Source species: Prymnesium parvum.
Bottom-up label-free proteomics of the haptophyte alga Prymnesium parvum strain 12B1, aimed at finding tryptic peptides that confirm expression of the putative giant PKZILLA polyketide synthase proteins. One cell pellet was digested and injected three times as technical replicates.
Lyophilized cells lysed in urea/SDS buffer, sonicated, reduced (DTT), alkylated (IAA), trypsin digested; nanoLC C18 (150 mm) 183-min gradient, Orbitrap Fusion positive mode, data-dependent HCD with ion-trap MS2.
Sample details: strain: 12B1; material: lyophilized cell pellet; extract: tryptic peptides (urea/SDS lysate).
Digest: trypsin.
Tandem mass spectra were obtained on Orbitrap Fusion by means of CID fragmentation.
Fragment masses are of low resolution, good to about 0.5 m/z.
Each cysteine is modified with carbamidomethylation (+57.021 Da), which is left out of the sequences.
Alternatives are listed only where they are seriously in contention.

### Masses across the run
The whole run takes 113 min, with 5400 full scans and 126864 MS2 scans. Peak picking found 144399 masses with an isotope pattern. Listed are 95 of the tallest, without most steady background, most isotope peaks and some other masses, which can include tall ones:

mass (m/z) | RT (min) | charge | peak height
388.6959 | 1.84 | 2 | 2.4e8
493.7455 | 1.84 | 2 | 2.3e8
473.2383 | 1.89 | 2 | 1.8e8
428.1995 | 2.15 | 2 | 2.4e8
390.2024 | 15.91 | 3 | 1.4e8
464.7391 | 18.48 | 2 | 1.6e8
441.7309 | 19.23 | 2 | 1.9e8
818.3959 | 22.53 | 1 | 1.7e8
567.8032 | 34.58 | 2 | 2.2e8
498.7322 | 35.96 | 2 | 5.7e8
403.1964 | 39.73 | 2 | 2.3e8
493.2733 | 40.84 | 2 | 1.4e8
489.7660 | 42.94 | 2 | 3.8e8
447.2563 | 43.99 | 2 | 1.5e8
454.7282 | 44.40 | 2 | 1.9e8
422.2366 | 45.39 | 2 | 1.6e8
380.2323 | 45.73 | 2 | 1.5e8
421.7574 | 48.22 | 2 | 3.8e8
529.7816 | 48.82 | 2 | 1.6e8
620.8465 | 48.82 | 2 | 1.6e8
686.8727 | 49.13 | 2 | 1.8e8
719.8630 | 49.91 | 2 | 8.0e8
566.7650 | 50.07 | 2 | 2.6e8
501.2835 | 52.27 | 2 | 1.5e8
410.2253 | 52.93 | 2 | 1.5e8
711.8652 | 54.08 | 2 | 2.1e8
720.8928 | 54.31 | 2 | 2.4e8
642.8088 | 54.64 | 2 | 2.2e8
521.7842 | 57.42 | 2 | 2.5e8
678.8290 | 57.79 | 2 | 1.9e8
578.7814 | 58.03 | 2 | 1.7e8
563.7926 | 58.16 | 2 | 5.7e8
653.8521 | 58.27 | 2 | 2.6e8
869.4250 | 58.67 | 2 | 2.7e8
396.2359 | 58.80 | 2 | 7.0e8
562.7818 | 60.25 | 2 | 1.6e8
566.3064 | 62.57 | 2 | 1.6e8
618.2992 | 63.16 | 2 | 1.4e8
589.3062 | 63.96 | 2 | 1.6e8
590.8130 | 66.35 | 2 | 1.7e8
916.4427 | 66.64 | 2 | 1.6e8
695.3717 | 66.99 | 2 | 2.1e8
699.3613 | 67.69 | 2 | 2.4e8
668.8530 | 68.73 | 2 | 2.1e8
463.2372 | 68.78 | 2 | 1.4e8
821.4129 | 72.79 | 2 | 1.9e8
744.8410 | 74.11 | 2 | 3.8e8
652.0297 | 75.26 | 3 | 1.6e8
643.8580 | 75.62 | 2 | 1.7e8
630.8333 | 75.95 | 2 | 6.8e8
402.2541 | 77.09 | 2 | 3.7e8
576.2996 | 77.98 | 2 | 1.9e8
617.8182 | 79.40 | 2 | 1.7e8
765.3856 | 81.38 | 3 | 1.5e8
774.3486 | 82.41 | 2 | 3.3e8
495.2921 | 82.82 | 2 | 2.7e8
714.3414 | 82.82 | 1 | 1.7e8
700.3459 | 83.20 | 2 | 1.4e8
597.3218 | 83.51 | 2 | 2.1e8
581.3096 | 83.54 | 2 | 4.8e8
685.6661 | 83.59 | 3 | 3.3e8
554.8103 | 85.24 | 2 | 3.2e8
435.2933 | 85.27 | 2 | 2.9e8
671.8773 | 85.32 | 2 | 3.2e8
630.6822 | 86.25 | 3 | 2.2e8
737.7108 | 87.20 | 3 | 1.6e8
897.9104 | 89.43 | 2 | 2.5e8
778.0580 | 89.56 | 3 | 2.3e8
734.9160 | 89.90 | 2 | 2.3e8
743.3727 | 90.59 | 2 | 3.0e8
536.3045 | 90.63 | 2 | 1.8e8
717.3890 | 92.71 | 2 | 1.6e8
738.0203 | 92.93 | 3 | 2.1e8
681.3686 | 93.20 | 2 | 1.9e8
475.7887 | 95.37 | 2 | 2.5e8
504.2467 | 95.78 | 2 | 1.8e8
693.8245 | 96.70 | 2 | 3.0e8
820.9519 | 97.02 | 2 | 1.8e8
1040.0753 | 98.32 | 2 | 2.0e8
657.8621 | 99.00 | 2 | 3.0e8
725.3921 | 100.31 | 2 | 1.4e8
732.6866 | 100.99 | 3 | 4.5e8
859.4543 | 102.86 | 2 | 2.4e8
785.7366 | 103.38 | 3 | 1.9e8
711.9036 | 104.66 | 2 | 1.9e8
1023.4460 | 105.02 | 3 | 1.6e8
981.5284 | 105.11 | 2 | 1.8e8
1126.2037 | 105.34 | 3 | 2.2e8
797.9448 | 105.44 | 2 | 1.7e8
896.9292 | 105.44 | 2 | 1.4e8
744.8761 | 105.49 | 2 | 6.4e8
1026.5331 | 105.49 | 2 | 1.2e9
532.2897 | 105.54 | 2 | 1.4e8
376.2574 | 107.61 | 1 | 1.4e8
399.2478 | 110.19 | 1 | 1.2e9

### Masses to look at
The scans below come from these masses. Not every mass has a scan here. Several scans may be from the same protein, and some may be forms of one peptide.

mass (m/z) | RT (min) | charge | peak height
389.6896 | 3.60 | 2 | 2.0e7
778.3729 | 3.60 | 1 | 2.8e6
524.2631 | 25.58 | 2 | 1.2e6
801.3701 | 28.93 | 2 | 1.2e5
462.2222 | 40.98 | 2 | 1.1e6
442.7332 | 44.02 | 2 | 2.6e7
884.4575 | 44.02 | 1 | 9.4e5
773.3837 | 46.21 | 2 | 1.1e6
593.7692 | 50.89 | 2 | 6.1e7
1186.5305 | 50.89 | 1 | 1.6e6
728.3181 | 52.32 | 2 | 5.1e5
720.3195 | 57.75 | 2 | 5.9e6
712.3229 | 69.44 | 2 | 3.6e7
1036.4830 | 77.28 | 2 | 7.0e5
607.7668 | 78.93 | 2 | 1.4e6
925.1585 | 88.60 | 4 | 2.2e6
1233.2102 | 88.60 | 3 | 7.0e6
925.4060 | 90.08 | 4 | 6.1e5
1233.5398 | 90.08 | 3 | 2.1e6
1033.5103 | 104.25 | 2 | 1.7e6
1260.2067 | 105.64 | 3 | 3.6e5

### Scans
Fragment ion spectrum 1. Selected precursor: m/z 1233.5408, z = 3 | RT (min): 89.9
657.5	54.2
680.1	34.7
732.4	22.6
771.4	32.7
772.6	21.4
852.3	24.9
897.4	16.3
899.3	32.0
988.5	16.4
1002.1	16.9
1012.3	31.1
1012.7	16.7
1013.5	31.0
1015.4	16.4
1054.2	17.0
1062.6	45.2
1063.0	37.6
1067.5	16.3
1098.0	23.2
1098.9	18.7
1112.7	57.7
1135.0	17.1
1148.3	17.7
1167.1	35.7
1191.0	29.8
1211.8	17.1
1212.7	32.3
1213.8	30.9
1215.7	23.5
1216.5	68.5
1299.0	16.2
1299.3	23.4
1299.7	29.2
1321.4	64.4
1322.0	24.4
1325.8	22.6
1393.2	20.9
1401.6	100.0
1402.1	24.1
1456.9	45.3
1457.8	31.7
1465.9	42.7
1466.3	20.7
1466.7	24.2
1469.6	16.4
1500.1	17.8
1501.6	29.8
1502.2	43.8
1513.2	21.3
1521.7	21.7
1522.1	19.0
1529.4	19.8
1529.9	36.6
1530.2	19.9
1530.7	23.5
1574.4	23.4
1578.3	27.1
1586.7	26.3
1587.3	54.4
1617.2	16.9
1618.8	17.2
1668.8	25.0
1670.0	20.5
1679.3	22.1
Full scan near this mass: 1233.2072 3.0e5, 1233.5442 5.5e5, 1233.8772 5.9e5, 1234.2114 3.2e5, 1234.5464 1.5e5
Peptide call: ASGFYNGAECTCN(deam)AAGTCQSAGHISIIQNGWAPAR
P(correct): 40%
Other candidates: ASGFYNGAECTCNAAGTCQSAGHISIIQN(deam)GWAPAR 30%; ASGFYNGAECTCNAAGTCQ(deam)SAGHISIIQNGWAPAR 15%; other 15%
Localization is not certain.
Peak annotations, taking the likeliest candidate: 657.5 -> y6 | 732.4 -> y21+++ or y13++ | 771.4 -> y7 | 897.4 -> b9 | 899.3 -> y8 | 1012.3 -> y9 | 1062.6 -> y20++ | 1098.0 -> y21++ | 1112.7 -> y31+++ | 1191.0 -> y23++ | 1212.7 -> y11 | 1213.8 -> y11 iso1 | 1321.4 -> y25++ | 1325.8 -> y12 | 1401.6 -> y26++ | 1465.9 -> y27++ | 1502.2 -> y28++ | 1529.9 -> y29++ | 1587.3 -> y30++ | 1668.8 -> y31++

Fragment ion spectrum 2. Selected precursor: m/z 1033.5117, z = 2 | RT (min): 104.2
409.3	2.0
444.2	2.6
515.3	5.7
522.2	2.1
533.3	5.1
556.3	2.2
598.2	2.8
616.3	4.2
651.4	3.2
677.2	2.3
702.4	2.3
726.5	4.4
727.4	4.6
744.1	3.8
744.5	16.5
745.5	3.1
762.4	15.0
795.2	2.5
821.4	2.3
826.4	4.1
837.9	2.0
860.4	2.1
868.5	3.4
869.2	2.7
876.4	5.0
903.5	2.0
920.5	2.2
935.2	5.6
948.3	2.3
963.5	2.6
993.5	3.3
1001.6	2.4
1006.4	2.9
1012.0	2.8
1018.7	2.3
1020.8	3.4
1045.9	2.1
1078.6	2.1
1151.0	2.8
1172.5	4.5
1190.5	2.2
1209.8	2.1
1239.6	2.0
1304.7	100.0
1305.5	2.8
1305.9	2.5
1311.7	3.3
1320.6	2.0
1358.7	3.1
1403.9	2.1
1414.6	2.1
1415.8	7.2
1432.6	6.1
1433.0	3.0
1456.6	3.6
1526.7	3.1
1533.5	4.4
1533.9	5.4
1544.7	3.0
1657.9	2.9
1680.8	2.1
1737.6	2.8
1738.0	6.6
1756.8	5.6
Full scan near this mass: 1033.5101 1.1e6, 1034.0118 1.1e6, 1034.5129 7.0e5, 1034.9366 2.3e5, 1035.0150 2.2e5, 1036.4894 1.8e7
Peptide call: ASAVGFTQPEDSPAWLVYK
P(correct): 99%
Peak annotations: 409.3 -> y3 | 515.3 -> b6-H2O | 522.2 -> y4 | 533.3 -> b6 | 616.3 -> b7-H2O | 744.5 -> b8-H2O | 762.4 -> b8 | 876.4 -> y7 | 963.5 -> y8 | 1078.6 -> y9 | 1172.5 -> b12-H2O | 1304.7 -> y11 | 1305.5 -> y11 iso1 | 1358.7 -> b14 | 1414.6 -> y12-H2O | 1432.6 -> y12 | 1526.7 -> b15-H2O | 1533.9 -> y13 | 1544.7 -> b15 | 1657.9 -> b16 | 1680.8 -> y14 | 1738.0 -> y15 | 1756.8 -> b17

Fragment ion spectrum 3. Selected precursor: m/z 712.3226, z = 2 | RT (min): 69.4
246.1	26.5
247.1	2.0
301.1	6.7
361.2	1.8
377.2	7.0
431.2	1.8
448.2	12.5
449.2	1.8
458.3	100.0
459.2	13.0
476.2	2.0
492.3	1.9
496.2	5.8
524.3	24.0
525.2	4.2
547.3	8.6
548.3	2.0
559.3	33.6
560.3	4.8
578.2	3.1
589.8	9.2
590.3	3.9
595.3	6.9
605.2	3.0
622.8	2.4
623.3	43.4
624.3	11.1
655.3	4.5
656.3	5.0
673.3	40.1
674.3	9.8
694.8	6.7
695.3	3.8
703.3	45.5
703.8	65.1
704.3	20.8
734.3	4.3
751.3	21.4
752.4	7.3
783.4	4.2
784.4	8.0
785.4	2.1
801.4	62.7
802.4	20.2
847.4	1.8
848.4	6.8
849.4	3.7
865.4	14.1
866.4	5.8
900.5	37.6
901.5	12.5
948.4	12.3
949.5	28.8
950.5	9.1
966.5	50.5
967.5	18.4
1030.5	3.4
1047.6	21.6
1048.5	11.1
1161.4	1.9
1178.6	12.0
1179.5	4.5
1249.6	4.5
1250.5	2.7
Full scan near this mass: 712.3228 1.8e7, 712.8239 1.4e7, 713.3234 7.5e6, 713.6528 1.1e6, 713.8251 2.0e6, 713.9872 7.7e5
Peptide call: GGMMFVQNTPDAR
P(correct): 99%
Peak annotations: 246.1 -> b3 or y2 | 361.2 -> y3 | 377.2 -> b4 | 458.3 -> y4 | 459.2 -> y4 iso1 | 496.2 -> a5 | 524.3 -> b5 | 525.2 -> b5 iso1 | 559.3 -> y5 | 560.3 -> y5 iso1 | 589.8 -> y10++ | 595.3 -> a6 | 605.2 -> b6-H2O | 623.3 -> b6 | 624.3 -> b6 iso1 | 656.3 -> y6-NH3 | 673.3 -> y6 | 674.3 -> y6 iso1 | 703.3 -> precursor-H2O++ | 734.3 -> b7-NH3 | 751.3 -> b7 | 752.4 -> b7 iso1 | 783.4 -> y7-H2O | 784.4 -> y7-NH3 | 785.4 -> y7-NH3 iso1 | 801.4 -> y7 | 802.4 -> y7 iso1 | 847.4 -> b8-H2O | 848.4 -> b8-NH3 | 849.4 -> b8-NH3 iso1 | 865.4 -> b8 | 866.4 -> b8 iso1 | 900.5 -> y8 | 901.5 -> y8 iso1 | 948.4 -> b9-H2O | 949.5 -> b9-NH3 | 950.5 -> b9-NH3 iso1 | 966.5 -> b9 | 967.5 -> b9 iso1 | 1030.5 -> y9-NH3 | 1047.6 -> y9 | 1048.5 -> y9 iso1 | 1178.6 -> y10 or b11 | 1249.6 -> b12 | 1250.5 -> b12 iso1

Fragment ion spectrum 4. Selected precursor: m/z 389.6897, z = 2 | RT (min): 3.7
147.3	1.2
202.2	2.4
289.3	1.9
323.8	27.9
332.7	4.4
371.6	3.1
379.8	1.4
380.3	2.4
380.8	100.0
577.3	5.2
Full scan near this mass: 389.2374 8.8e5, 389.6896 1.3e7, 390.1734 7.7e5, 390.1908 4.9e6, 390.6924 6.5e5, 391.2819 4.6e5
Peptide call: GGSPTMTK
P(correct): 90%
Peak annotations: 147.3 -> y1 | 202.2 -> b3 | 323.8 -> y6-H2O++ | 332.7 -> y6++ | 380.8 -> precursor-H2O++ | 577.3 -> y5

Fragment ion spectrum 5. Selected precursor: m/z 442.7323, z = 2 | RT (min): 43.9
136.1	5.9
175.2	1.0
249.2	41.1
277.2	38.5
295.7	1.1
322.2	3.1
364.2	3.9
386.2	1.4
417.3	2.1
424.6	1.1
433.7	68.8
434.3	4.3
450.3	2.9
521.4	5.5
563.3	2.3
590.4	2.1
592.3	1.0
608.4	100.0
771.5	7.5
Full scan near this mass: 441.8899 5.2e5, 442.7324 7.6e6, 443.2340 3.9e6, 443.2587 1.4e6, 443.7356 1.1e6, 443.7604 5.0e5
Peptide call: IYSAQFR
P(correct): 99%
Peak annotations: 136.1 -> Y immonium | 175.2 -> y1 | 249.2 -> a2 | 277.2 -> b2 | 322.2 -> y2 | 364.2 -> b3 | 417.3 -> b4-H2O | 433.7 -> precursor-H2O++ | 450.3 -> y3 | 521.4 -> y4 | 563.3 -> b5 | 590.4 -> y5-H2O | 608.4 -> y5 | 771.5 -> y6

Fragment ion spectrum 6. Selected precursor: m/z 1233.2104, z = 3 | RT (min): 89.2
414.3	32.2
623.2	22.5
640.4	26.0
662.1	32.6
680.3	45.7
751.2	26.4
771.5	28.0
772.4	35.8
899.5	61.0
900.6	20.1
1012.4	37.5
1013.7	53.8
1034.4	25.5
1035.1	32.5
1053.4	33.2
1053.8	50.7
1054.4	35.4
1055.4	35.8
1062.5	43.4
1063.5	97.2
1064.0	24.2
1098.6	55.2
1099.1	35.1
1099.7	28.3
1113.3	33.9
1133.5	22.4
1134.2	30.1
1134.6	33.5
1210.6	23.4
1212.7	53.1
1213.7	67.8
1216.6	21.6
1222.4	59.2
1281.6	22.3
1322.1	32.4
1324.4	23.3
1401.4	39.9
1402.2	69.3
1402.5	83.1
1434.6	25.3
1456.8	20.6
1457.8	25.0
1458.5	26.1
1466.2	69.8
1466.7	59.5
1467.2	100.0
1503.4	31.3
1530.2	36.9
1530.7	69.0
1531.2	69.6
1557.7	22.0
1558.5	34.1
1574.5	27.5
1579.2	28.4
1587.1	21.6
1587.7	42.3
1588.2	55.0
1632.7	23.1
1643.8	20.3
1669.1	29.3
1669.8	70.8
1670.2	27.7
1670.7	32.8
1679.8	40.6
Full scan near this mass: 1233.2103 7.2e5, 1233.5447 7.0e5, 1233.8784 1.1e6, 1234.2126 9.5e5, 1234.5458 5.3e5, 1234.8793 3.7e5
Peptide call: ASGFYNGAECTCNAAGTCQSAGHISIIQNGWAPAR
P(correct): 90%
Peak annotations: 414.3 -> y4 | 623.2 -> b6-NH3 | 640.4 -> b6 or y6-NH3 | 751.2 -> b8-NH3 | 771.5 -> y7 | 899.5 -> y8 | 900.6 -> y8 iso1 | 1012.4 -> y9 | 1034.4 -> y19++ | 1054.4 -> b20++ | 1062.5 -> y20++ | 1133.5 -> y22++ | 1212.7 -> y11 | 1401.4 -> y26++ | 1456.8 -> y27-H2O++ | 1503.4 -> b14 | 1557.7 -> b15-NH3 | 1574.5 -> b15 | 1587.1 -> y30++ | 1669.1 -> b32-H2O++

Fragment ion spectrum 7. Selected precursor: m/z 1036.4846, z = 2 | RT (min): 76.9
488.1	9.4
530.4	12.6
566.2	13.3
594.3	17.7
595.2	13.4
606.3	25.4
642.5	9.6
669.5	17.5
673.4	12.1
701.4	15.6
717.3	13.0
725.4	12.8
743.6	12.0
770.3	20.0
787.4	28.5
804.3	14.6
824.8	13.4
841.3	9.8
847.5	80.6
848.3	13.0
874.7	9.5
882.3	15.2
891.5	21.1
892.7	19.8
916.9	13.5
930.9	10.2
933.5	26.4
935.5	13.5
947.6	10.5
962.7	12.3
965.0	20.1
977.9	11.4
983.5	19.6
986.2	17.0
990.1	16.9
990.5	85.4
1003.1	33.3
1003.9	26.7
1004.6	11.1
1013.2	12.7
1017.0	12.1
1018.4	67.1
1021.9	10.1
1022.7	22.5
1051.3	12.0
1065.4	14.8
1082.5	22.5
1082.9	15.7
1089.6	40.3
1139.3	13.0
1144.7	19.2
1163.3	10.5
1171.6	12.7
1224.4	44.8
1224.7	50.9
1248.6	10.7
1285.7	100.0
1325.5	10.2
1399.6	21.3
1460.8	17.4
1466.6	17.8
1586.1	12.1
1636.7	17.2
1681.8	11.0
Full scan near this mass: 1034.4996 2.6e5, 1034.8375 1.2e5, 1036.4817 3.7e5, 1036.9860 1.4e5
Peptide call: SDGAAAAENPVVGPMVSTADGR
P(correct): 90%
Peak annotations: 606.3 -> y6 | 673.4 -> b8 | 770.3 -> b9-NH3 | 787.4 -> b9 | 933.5 -> y9 | 935.5 -> y20++ | 983.5 -> b11 | 990.5 -> y10 | 1065.4 -> b12-NH3 | 1082.5 -> b12 | 1089.6 -> y11 | 1171.6 -> y12-NH3 | 1285.7 -> y13 | 1399.6 -> y14 | 1636.7 -> b18-H2O

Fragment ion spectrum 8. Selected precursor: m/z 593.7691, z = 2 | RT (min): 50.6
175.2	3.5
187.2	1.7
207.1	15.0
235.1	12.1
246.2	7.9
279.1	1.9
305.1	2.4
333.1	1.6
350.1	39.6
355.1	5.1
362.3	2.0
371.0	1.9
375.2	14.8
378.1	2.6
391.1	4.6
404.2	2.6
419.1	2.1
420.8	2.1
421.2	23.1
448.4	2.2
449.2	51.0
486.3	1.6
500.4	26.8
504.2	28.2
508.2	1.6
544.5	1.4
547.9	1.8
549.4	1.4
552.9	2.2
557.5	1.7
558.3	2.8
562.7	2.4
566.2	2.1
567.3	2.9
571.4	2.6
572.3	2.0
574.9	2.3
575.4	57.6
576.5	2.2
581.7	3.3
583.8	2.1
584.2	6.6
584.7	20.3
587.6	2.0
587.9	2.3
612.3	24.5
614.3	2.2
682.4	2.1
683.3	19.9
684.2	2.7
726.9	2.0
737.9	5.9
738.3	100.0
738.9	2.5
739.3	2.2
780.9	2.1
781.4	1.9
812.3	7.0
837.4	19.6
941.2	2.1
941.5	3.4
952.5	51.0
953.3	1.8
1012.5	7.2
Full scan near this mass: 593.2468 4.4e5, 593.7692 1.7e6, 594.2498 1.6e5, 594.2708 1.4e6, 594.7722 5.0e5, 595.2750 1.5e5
Peptide call: AYDVYAEEAR
P(correct): 99%
Peak annotations: 175.2 -> y1 | 207.1 -> a2 | 235.1 -> b2 | 246.2 -> y2 | 350.1 -> b3 | 375.2 -> y3 | 421.2 -> a4 | 449.2 -> b4 | 504.2 -> y4 | 575.4 -> y5 | 576.5 -> y5 iso1 | 584.7 -> precursor-H2O++ | 612.3 -> b5 | 683.3 -> b6 | 684.2 -> b6 iso1 | 738.3 -> y6 | 812.3 -> b7 | 837.4 -> y7 | 941.5 -> b8 | 952.5 -> y8 | 1012.5 -> b9

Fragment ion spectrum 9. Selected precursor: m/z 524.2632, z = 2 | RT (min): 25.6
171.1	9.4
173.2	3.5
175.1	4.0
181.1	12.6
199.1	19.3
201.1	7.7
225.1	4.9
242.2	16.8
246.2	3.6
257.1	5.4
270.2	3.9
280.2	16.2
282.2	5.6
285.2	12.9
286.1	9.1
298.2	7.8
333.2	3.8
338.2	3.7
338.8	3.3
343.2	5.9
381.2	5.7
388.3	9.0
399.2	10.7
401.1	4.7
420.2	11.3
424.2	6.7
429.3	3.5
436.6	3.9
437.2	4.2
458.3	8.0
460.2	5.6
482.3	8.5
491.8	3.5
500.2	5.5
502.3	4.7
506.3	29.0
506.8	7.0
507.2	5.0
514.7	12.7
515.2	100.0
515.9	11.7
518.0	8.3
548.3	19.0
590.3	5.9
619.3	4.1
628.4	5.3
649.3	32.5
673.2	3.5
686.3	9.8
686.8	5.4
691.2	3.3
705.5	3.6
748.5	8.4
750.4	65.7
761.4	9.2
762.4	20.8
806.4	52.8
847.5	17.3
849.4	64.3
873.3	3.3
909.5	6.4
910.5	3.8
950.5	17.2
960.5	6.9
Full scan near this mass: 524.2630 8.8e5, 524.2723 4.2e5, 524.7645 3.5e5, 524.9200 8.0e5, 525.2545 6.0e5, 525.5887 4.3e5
Peptide call: PTVTTCGGVR
P(correct): 99%
Peak annotations: 171.1 -> a2 | 175.1 -> y1 | 181.1 -> b2-H2O | 199.1 -> b2 | 257.1 -> y2-NH3 | 270.2 -> a3 | 280.2 -> b3-H2O | 298.2 -> b3 | 381.2 -> b4-H2O | 388.3 -> y4 | 399.2 -> b4 | 482.3 -> b5-H2O | 500.2 -> b5 | 515.2 -> precursor-H2O++ | 548.3 -> y5 | 649.3 -> y6 | 750.4 -> y7 | 849.4 -> y8 | 873.3 -> b9 | 950.5 -> y9

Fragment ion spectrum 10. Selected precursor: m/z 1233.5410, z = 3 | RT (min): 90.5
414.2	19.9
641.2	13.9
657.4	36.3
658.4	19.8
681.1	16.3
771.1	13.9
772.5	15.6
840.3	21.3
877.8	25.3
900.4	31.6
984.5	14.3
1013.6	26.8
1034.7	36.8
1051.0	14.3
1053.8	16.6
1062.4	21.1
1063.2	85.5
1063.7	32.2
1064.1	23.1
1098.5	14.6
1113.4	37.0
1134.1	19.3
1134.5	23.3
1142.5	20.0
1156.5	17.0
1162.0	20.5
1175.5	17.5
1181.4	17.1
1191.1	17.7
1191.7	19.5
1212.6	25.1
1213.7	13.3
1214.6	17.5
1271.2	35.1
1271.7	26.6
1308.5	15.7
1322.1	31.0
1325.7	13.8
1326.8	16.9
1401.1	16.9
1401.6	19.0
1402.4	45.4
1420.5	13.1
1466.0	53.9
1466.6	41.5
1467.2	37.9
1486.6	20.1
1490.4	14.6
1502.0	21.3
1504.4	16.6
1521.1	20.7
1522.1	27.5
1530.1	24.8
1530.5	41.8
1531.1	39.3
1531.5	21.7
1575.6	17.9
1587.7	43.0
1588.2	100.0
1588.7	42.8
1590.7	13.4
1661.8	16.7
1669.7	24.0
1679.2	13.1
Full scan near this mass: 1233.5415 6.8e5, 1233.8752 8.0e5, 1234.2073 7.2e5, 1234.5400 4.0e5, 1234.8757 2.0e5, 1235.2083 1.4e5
Compared with scan 6, this peptide measures about 0.99 Da heavier. Recurring here: scan 6's y4, y19++ and y26++.
Peptide call: ASGFYNGAECTCNAAGTCQSAGHISIIQN(deam)GWAPAR
P(correct): 90%
Peak annotations: 414.2 -> y4 | 657.4 -> y6 | 658.4 -> y6 iso1 | 772.5 -> y7 | 900.4 -> y8 | 1013.6 -> y9 | 1034.7 -> y19++ | 1063.2 -> y20++ | 1098.5 -> y21++ | 1134.5 -> y22++ | 1162.0 -> y32+++ | 1191.1 -> y23++ | 1271.2 -> y24++ | 1322.1 -> y25++ | 1326.8 -> y12 | 1401.6 -> y26++ | 1466.0 -> y27++ | 1486.6 -> b14-NH3 | 1502.0 -> y28++ | 1530.5 -> y29++ | 1661.8 -> y16-NH3 | 1679.2 -> b32++ or y16

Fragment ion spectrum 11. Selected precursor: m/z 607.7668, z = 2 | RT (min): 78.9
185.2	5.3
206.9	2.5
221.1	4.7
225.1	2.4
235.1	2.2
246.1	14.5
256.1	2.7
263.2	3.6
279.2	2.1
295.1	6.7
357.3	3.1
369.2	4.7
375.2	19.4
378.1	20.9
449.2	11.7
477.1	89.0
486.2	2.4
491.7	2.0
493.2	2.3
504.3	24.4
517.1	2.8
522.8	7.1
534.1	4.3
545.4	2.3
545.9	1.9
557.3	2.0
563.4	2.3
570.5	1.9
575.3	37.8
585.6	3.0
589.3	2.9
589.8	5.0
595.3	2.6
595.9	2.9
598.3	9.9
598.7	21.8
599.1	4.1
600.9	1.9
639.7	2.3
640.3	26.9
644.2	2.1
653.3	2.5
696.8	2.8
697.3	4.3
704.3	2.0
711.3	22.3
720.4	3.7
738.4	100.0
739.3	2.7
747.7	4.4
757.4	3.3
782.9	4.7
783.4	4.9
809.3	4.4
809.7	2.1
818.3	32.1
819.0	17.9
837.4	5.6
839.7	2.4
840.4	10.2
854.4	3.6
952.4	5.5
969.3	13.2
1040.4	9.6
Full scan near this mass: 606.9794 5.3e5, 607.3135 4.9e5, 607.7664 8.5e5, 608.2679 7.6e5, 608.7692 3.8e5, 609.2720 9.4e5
Against scan 8, this peptide measures about 28.00 Da heavier. Recurring here: that scan's y2, y3, y4, y5, y6, y7 and y8. Moved by the same mass: that scan's b2 to 263.2, b3 to 378.1, b4 to 477.1, b5 to 640.3, b6 to 711.3.
Peptide call: (fo)-AYDVYAEEAR
P(correct): 90%
Peak annotations: 235.1 -> a2 | 246.1 -> y2 | 263.2 -> b2 | 375.2 -> y3 | 378.1 -> b3 | 449.2 -> a4 | 477.1 -> b4 | 486.2 -> y4-H2O | 504.3 -> y4 | 557.3 -> y5-H2O | 575.3 -> y5 | 598.7 -> precursor-H2O++ | 640.3 -> b5 | 711.3 -> b6 | 738.4 -> y6 | 739.3 -> y6 iso1 | 837.4 -> y7 | 840.4 -> b7 | 952.4 -> y8 | 969.3 -> b8 | 1040.4 -> b9

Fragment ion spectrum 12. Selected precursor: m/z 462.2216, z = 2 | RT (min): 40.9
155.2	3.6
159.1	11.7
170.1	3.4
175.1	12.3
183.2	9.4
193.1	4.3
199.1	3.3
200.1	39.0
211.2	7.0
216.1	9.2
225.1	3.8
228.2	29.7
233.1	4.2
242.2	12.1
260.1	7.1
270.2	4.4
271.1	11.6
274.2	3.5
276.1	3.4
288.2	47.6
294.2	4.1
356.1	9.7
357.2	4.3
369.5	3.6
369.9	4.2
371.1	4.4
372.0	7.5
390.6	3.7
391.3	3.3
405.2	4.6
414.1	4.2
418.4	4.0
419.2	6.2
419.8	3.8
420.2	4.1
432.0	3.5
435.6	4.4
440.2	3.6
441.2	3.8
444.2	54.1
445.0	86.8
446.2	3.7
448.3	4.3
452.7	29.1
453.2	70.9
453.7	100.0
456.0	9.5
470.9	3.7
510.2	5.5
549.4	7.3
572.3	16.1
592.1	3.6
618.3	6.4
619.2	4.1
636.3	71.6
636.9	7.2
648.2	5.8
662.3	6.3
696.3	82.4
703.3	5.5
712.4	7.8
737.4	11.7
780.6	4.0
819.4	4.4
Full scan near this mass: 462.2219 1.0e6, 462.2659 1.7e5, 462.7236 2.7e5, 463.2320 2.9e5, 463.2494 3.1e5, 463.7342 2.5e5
Peptide call: WTSTCLR
P(correct): 99%
Peak annotations: 175.1 -> y1 | 260.1 -> a2 | 271.1 -> y2-NH3 or b2-NH3 | 288.2 -> b2 or y2 | 453.2 -> precursor-H2O++ | 636.3 -> y5 or b5 | 737.4 -> y6

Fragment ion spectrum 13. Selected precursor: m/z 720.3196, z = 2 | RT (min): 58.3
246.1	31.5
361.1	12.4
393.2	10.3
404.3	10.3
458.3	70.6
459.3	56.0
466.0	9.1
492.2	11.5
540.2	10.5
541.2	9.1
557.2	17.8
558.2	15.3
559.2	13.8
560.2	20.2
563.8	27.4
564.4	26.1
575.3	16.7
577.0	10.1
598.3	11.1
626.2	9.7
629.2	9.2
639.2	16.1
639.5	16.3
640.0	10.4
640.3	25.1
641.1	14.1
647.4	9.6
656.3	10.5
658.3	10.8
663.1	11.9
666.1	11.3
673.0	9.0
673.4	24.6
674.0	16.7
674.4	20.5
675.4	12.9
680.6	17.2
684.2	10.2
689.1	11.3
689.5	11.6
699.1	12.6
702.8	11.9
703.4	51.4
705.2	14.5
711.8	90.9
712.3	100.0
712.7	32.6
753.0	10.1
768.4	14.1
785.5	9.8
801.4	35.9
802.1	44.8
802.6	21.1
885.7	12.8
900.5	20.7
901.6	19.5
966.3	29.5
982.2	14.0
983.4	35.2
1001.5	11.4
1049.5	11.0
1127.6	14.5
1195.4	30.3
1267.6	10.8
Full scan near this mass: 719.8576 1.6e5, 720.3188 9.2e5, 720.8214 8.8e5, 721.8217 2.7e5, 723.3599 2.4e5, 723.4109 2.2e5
Relative to scan 3, the neutral mass is about 15.99 Da heavier. The peaks in common include that scan's y3, y4, y6, y7 and y8. Moved by the same mass: that scan's b4 to 393.2, b5 to 540.2.
Peptide call: GGMM(ox)FVQNTPDAR
P(correct): 65%
Other candidates: GGM(ox)MFVQNTPDAR 35%
Localization is not certain.
Peak annotations, taking the likeliest candidate: 246.1 -> b3 or y2 | 361.1 -> y3 | 393.2 -> b4 | 458.3 -> y4 | 540.2 -> b5 | 656.3 -> y6-NH3 | 673.4 -> y6 | 711.8 -> precursor-H2O++ | 712.3 -> precursor-NH3++ | 801.4 -> y7 | 900.5 -> y8

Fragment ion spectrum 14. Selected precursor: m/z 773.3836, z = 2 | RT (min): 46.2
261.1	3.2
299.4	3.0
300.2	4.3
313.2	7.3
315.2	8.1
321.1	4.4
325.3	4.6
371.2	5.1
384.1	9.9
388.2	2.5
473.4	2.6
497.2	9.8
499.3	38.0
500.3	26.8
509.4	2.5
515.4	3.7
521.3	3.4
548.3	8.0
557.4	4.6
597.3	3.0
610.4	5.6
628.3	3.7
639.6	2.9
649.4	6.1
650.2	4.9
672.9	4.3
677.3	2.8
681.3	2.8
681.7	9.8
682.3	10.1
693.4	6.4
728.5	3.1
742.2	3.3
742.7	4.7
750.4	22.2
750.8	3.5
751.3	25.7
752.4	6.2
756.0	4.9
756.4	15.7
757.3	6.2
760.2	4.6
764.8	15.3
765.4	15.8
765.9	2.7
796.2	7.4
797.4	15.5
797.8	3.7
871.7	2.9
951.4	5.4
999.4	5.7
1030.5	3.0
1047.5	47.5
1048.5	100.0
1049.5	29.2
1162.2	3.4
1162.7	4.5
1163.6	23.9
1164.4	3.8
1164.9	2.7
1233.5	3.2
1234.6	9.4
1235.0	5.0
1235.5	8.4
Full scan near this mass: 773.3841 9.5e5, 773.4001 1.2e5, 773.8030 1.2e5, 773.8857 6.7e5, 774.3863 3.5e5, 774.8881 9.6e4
Relative to scan 9, the neutral mass is about 498.24 Da heavier. Shared peaks include that scan's y4, y5, y6 and y7.
Peptide call: LAQADPTVTTCGGVR
P(correct): 99%
Peak annotations: 371.2 -> y4-NH3 | 384.1 -> b4 | 388.2 -> y4 | 499.3 -> b5 | 548.3 -> y5 | 649.4 -> y6 | 681.7 -> y13++ | 750.4 -> y7 | 765.4 -> precursor-NH3++ | 1030.5 -> y10-NH3 | 1047.5 -> y10

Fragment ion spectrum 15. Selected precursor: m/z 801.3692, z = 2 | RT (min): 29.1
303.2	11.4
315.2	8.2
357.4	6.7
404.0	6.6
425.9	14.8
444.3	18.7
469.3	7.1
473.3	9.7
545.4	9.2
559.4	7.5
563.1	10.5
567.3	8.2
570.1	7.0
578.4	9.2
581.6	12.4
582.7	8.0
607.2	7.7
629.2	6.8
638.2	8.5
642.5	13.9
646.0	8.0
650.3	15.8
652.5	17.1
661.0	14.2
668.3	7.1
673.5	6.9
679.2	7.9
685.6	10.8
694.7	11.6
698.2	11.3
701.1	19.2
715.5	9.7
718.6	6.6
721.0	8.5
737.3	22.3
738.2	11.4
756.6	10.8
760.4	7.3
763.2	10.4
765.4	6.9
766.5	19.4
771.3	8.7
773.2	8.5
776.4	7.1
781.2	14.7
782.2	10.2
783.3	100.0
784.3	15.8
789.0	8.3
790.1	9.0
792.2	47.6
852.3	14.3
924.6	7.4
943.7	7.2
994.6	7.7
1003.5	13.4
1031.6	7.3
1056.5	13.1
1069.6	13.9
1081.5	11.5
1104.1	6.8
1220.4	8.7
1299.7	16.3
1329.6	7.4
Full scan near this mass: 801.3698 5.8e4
Peptide call: ASSTSSSAAEAAYDKR
P(correct): 99%
Peak annotations: 303.2 -> y2 | 581.6 -> y4 | 652.5 -> y5 | 792.2 -> precursor-H2O++ | 852.3 -> y7 | 994.6 -> y9 | 1003.5 -> b12-H2O | 1081.5 -> y10 | 1299.7 -> b14

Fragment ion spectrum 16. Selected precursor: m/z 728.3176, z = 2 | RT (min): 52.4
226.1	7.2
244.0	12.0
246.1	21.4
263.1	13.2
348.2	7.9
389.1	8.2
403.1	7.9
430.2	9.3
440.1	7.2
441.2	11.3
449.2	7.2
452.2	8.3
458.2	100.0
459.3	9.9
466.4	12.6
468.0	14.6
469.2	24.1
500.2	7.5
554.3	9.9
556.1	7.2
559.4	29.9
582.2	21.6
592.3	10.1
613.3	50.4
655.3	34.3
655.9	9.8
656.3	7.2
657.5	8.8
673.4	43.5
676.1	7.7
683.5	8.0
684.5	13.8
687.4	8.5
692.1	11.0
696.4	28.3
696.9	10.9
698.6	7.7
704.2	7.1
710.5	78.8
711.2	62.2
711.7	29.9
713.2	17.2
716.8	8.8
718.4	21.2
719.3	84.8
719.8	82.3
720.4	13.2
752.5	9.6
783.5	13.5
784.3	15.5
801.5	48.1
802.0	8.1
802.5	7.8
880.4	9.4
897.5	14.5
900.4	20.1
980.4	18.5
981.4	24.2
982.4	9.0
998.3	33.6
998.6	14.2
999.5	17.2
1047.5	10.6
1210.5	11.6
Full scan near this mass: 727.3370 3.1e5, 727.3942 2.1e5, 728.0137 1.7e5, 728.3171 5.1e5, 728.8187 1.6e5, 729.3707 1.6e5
Relative to scan 3, this peptide measures about 31.99 Da heavier. The peaks in common include that scan's y4, y5, y6, y7, y8 and y9. Moved by the same mass: scan 3's b5 to 556.1, b6 to 655.3, b8 to 897.5, b9 to 998.3.
Peptide call: GGM(ox)M(ox)FVQNTPDAR
P(correct): 99%
Peak annotations: 244.0 -> b3-H2O | 246.1 -> y2 | 440.1 -> y4-H2O | 441.2 -> y4-NH3 | 458.2 -> y4 | 459.3 -> y4 iso1 | 556.1 -> b5 | 559.4 -> y5 | 655.3 -> b6 | 673.4 -> y6 | 719.3 -> precursor-H2O++ | 783.5 -> b7 or y7-H2O | 801.5 -> y7 | 880.4 -> b8-NH3 | 897.5 -> b8 | 900.4 -> y8 | 980.4 -> b9-H2O | 981.4 -> b9-NH3 | 982.4 -> b9-NH3 iso1 | 998.3 -> b9 | 1047.5 -> y9 | 1210.5 -> b11

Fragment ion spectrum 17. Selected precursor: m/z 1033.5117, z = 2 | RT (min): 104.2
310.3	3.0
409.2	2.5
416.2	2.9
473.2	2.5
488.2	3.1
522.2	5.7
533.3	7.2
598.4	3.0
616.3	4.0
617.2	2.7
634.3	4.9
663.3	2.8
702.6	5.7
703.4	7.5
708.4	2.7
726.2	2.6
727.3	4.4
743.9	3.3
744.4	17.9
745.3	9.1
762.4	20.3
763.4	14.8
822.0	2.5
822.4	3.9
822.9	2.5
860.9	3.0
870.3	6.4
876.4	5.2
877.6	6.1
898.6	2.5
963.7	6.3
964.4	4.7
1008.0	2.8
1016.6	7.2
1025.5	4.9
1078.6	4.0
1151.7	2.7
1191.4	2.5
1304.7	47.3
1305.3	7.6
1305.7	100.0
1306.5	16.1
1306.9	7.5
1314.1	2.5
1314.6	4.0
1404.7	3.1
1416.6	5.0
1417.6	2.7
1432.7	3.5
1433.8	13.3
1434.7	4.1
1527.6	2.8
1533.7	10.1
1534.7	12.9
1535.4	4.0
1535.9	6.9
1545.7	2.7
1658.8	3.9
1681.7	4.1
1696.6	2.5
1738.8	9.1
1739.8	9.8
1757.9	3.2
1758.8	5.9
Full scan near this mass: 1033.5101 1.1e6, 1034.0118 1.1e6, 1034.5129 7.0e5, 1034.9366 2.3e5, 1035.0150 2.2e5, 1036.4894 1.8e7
The same precursor as scan 2 and at about the same time. Recurring here: scan 2's y3, y4, y7, y8, y9, y11, y12 and y13.
Peptide call: ASAVGFTQPEDSPAWLVYK
P(correct): 99%
Peak annotations: 310.3 -> y2 | 409.2 -> y3 | 522.2 -> y4 | 533.3 -> b6 | 616.3 -> b7-H2O | 634.3 -> b7 | 708.4 -> y5 | 744.4 -> b8-H2O | 762.4 -> b8 | 876.4 -> y7 | 963.7 -> y8 | 1078.6 -> y9 | 1304.7 -> y11 | 1432.7 -> y12 | 1527.6 -> b15-NH3 | 1533.7 -> y13 | 1738.8 -> b17-H2O

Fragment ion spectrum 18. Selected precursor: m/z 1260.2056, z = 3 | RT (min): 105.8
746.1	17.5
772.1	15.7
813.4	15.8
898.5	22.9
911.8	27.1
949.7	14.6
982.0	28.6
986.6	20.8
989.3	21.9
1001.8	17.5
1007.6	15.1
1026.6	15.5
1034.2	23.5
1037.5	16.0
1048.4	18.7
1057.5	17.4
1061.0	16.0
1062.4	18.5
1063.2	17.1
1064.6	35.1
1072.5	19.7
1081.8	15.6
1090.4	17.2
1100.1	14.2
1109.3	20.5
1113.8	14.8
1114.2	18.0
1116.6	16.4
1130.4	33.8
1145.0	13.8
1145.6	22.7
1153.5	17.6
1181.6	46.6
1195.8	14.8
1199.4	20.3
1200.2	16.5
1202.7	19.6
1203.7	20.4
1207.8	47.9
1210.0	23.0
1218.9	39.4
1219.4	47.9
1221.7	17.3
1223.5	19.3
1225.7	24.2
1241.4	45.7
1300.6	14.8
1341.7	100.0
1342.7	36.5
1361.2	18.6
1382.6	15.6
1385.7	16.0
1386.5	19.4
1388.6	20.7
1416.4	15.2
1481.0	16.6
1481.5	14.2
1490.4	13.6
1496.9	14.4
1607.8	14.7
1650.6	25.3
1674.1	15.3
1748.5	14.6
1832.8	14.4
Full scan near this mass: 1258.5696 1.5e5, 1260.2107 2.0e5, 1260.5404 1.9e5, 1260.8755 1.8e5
Peptide call: EFYTSASCCDASGDVSITDLSGICPSVSESTTFAR as its M+1 isotope
P(correct): 90%
Peak annotations: 898.5 -> y8 | 1034.2 -> b19++ | 1064.6 -> y20++ | 1090.4 -> b20++ | 1114.2 -> y21++ | 1153.5 -> b22-H2O++ | 1181.6 -> y11 | 1219.4 -> b23++ | 1341.7 -> y12 | 1342.7 -> y12 iso1 | 1496.9 -> y28++ | 1650.6 -> b15 | 1832.8 -> b17-H2O

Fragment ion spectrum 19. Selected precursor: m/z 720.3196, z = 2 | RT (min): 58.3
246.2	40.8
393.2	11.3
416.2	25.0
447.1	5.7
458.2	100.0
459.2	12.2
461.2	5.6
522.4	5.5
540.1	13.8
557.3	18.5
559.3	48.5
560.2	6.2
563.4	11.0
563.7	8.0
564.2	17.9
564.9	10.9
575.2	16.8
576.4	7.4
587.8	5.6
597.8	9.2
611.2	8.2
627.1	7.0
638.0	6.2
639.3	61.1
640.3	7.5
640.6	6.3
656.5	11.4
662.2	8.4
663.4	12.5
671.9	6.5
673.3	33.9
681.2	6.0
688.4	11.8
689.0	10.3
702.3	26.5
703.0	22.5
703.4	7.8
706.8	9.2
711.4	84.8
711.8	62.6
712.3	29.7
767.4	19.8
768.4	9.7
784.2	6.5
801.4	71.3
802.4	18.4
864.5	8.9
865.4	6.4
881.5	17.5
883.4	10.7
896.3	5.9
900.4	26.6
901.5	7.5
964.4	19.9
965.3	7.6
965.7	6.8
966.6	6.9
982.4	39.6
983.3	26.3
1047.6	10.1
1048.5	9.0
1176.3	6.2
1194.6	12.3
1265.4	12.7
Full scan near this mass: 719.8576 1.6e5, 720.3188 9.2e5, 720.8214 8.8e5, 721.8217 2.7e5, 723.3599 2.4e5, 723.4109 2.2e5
Relative to scan 16, this peptide measures about 16.00 Da lighter. The peaks in common include scan 16's y2, y4, y5, y6, y7, y8 and y9. Shifted by that mass: that scan's b5 to 540.1, b6 to 639.3, b8 to 881.5, b9 to 982.4.
Peptide call: GGMM(ox)FVQNTPDAR
P(correct): 75%
Other candidates: GGM(ox)MFVQNTPDAR 25%
Localization is not certain.
Peak annotations, taking the likeliest candidate: 246.2 -> y2 | 393.2 -> b4 | 458.2 -> y4 | 459.2 -> y4 iso1 | 540.1 -> b5 | 559.3 -> y5 | 560.2 -> y5 iso1 | 597.8 -> y10++ | 639.3 -> b6 | 640.3 -> b6 iso1 | 663.4 -> y11++ | 673.3 -> y6 | 711.4 -> precursor-H2O++ | 767.4 -> b7 | 768.4 -> b7 iso1 | 801.4 -> y7 | 802.4 -> y7 iso1 | 881.5 -> b8 | 883.4 -> y8-NH3 | 900.4 -> y8 | 901.5 -> y8 iso1 | 964.4 -> b9-H2O | 965.3 -> b9-H2O iso1 | 982.4 -> b9 | 983.3 -> b9 iso1 | 1047.6 -> y9 | 1194.6 -> y10 | 1265.4 -> b12

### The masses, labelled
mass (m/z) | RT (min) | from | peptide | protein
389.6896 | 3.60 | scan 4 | GGSPTMTK | Uncharacterized protein (A0AB34JFN5)
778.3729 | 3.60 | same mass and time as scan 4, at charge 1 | GGSPTMTK | Uncharacterized protein (A0AB34JFN5)
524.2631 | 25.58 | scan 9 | PTVTTCGGVR | Uncharacterized protein (A0AB34JFN5)
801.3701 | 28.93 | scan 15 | ASSTSSSAAEAAYDKR | Altered inheritance of mitochondria protein 24, mitochondrial (A0AB34J4T9)
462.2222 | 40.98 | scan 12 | WTSTCLR | Altered inheritance of mitochondria protein 24, mitochondrial (A0AB34J4T9)
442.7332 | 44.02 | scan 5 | IYSAQFR | Uncharacterized protein (A0AB34JFN5)
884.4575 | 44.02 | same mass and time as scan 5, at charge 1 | IYSAQFR | Uncharacterized protein (A0AB34JFN5)
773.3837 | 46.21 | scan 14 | LAQADPTVTTCGGVR | Uncharacterized protein (A0AB34JFN5)
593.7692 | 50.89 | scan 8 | AYDVYAEEAR | Uncharacterized protein (A0AB34JFN5)
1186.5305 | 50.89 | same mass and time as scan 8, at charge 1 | AYDVYAEEAR | Uncharacterized protein (A0AB34JFN5)
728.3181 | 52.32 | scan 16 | GGM(ox)M(ox)FVQNTPDAR | Uncharacterized protein (A0AB34JFN5)
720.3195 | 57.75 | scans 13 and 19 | GGMM(ox)FVQNTPDAR (site uncertain) | Uncharacterized protein (A0AB34JFN5)
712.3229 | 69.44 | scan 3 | GGMMFVQNTPDAR | Uncharacterized protein (A0AB34JFN5)
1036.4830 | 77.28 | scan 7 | SDGAAAAENPVVGPMVSTADGR | Altered inheritance of mitochondria protein 24, mitochondrial (A0AB34J4T9)
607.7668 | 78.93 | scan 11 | (fo)-AYDVYAEEAR | Uncharacterized protein (A0AB34JFN5)
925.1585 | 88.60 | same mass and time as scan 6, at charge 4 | ASGFYNGAECTCNAAGTCQSAGHISIIQNGWAPAR | Uncharacterized protein (A0AB34JFN5)
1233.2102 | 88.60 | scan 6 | ASGFYNGAECTCNAAGTCQSAGHISIIQNGWAPAR | Uncharacterized protein (A0AB34JFN5)
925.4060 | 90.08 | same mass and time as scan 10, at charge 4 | ASGFYNGAECTCNAAGTCQSAGHISIIQN(deam)GWAPAR | Uncharacterized protein (A0AB34JFN5)
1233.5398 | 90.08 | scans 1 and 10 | ASGFYNGAECTCNAAGTCQSAGHISIIQN(deam)GWAPAR | Uncharacterized protein (A0AB34JFN5)
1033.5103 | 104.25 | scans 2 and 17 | ASAVGFTQPEDSPAWLVYK | Altered inheritance of mitochondria protein 24, mitochondrial (A0AB34J4T9)
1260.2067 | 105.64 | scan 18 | EFYTSASCCDASGDVSITDLSGICPSVSESTTFAR as its M+1 isotope | Uncharacterized protein (A0AB34JFN5)

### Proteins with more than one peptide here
- Scans 1, 3, 4, 5, 6, 8, 9, 10, 11, 13, 14, 16, 18 and 19: 8 peptides of Uncharacterized protein (AB1Y20_022952, A0AB34JFN5). These scans cover residues 82-131, 200-207, 320-354, 437-456 and 607-616 of its 709 residues.
- Scans 2, 7, 12, 15 and 17: 4 peptides of Altered inheritance of mitochondria protein 24, mitochondrial (AB1Y20_005680, A0AB34J4T9). These scans cover residues 17-32, 127-148, 176-194 and 314-320 of its 383 residues.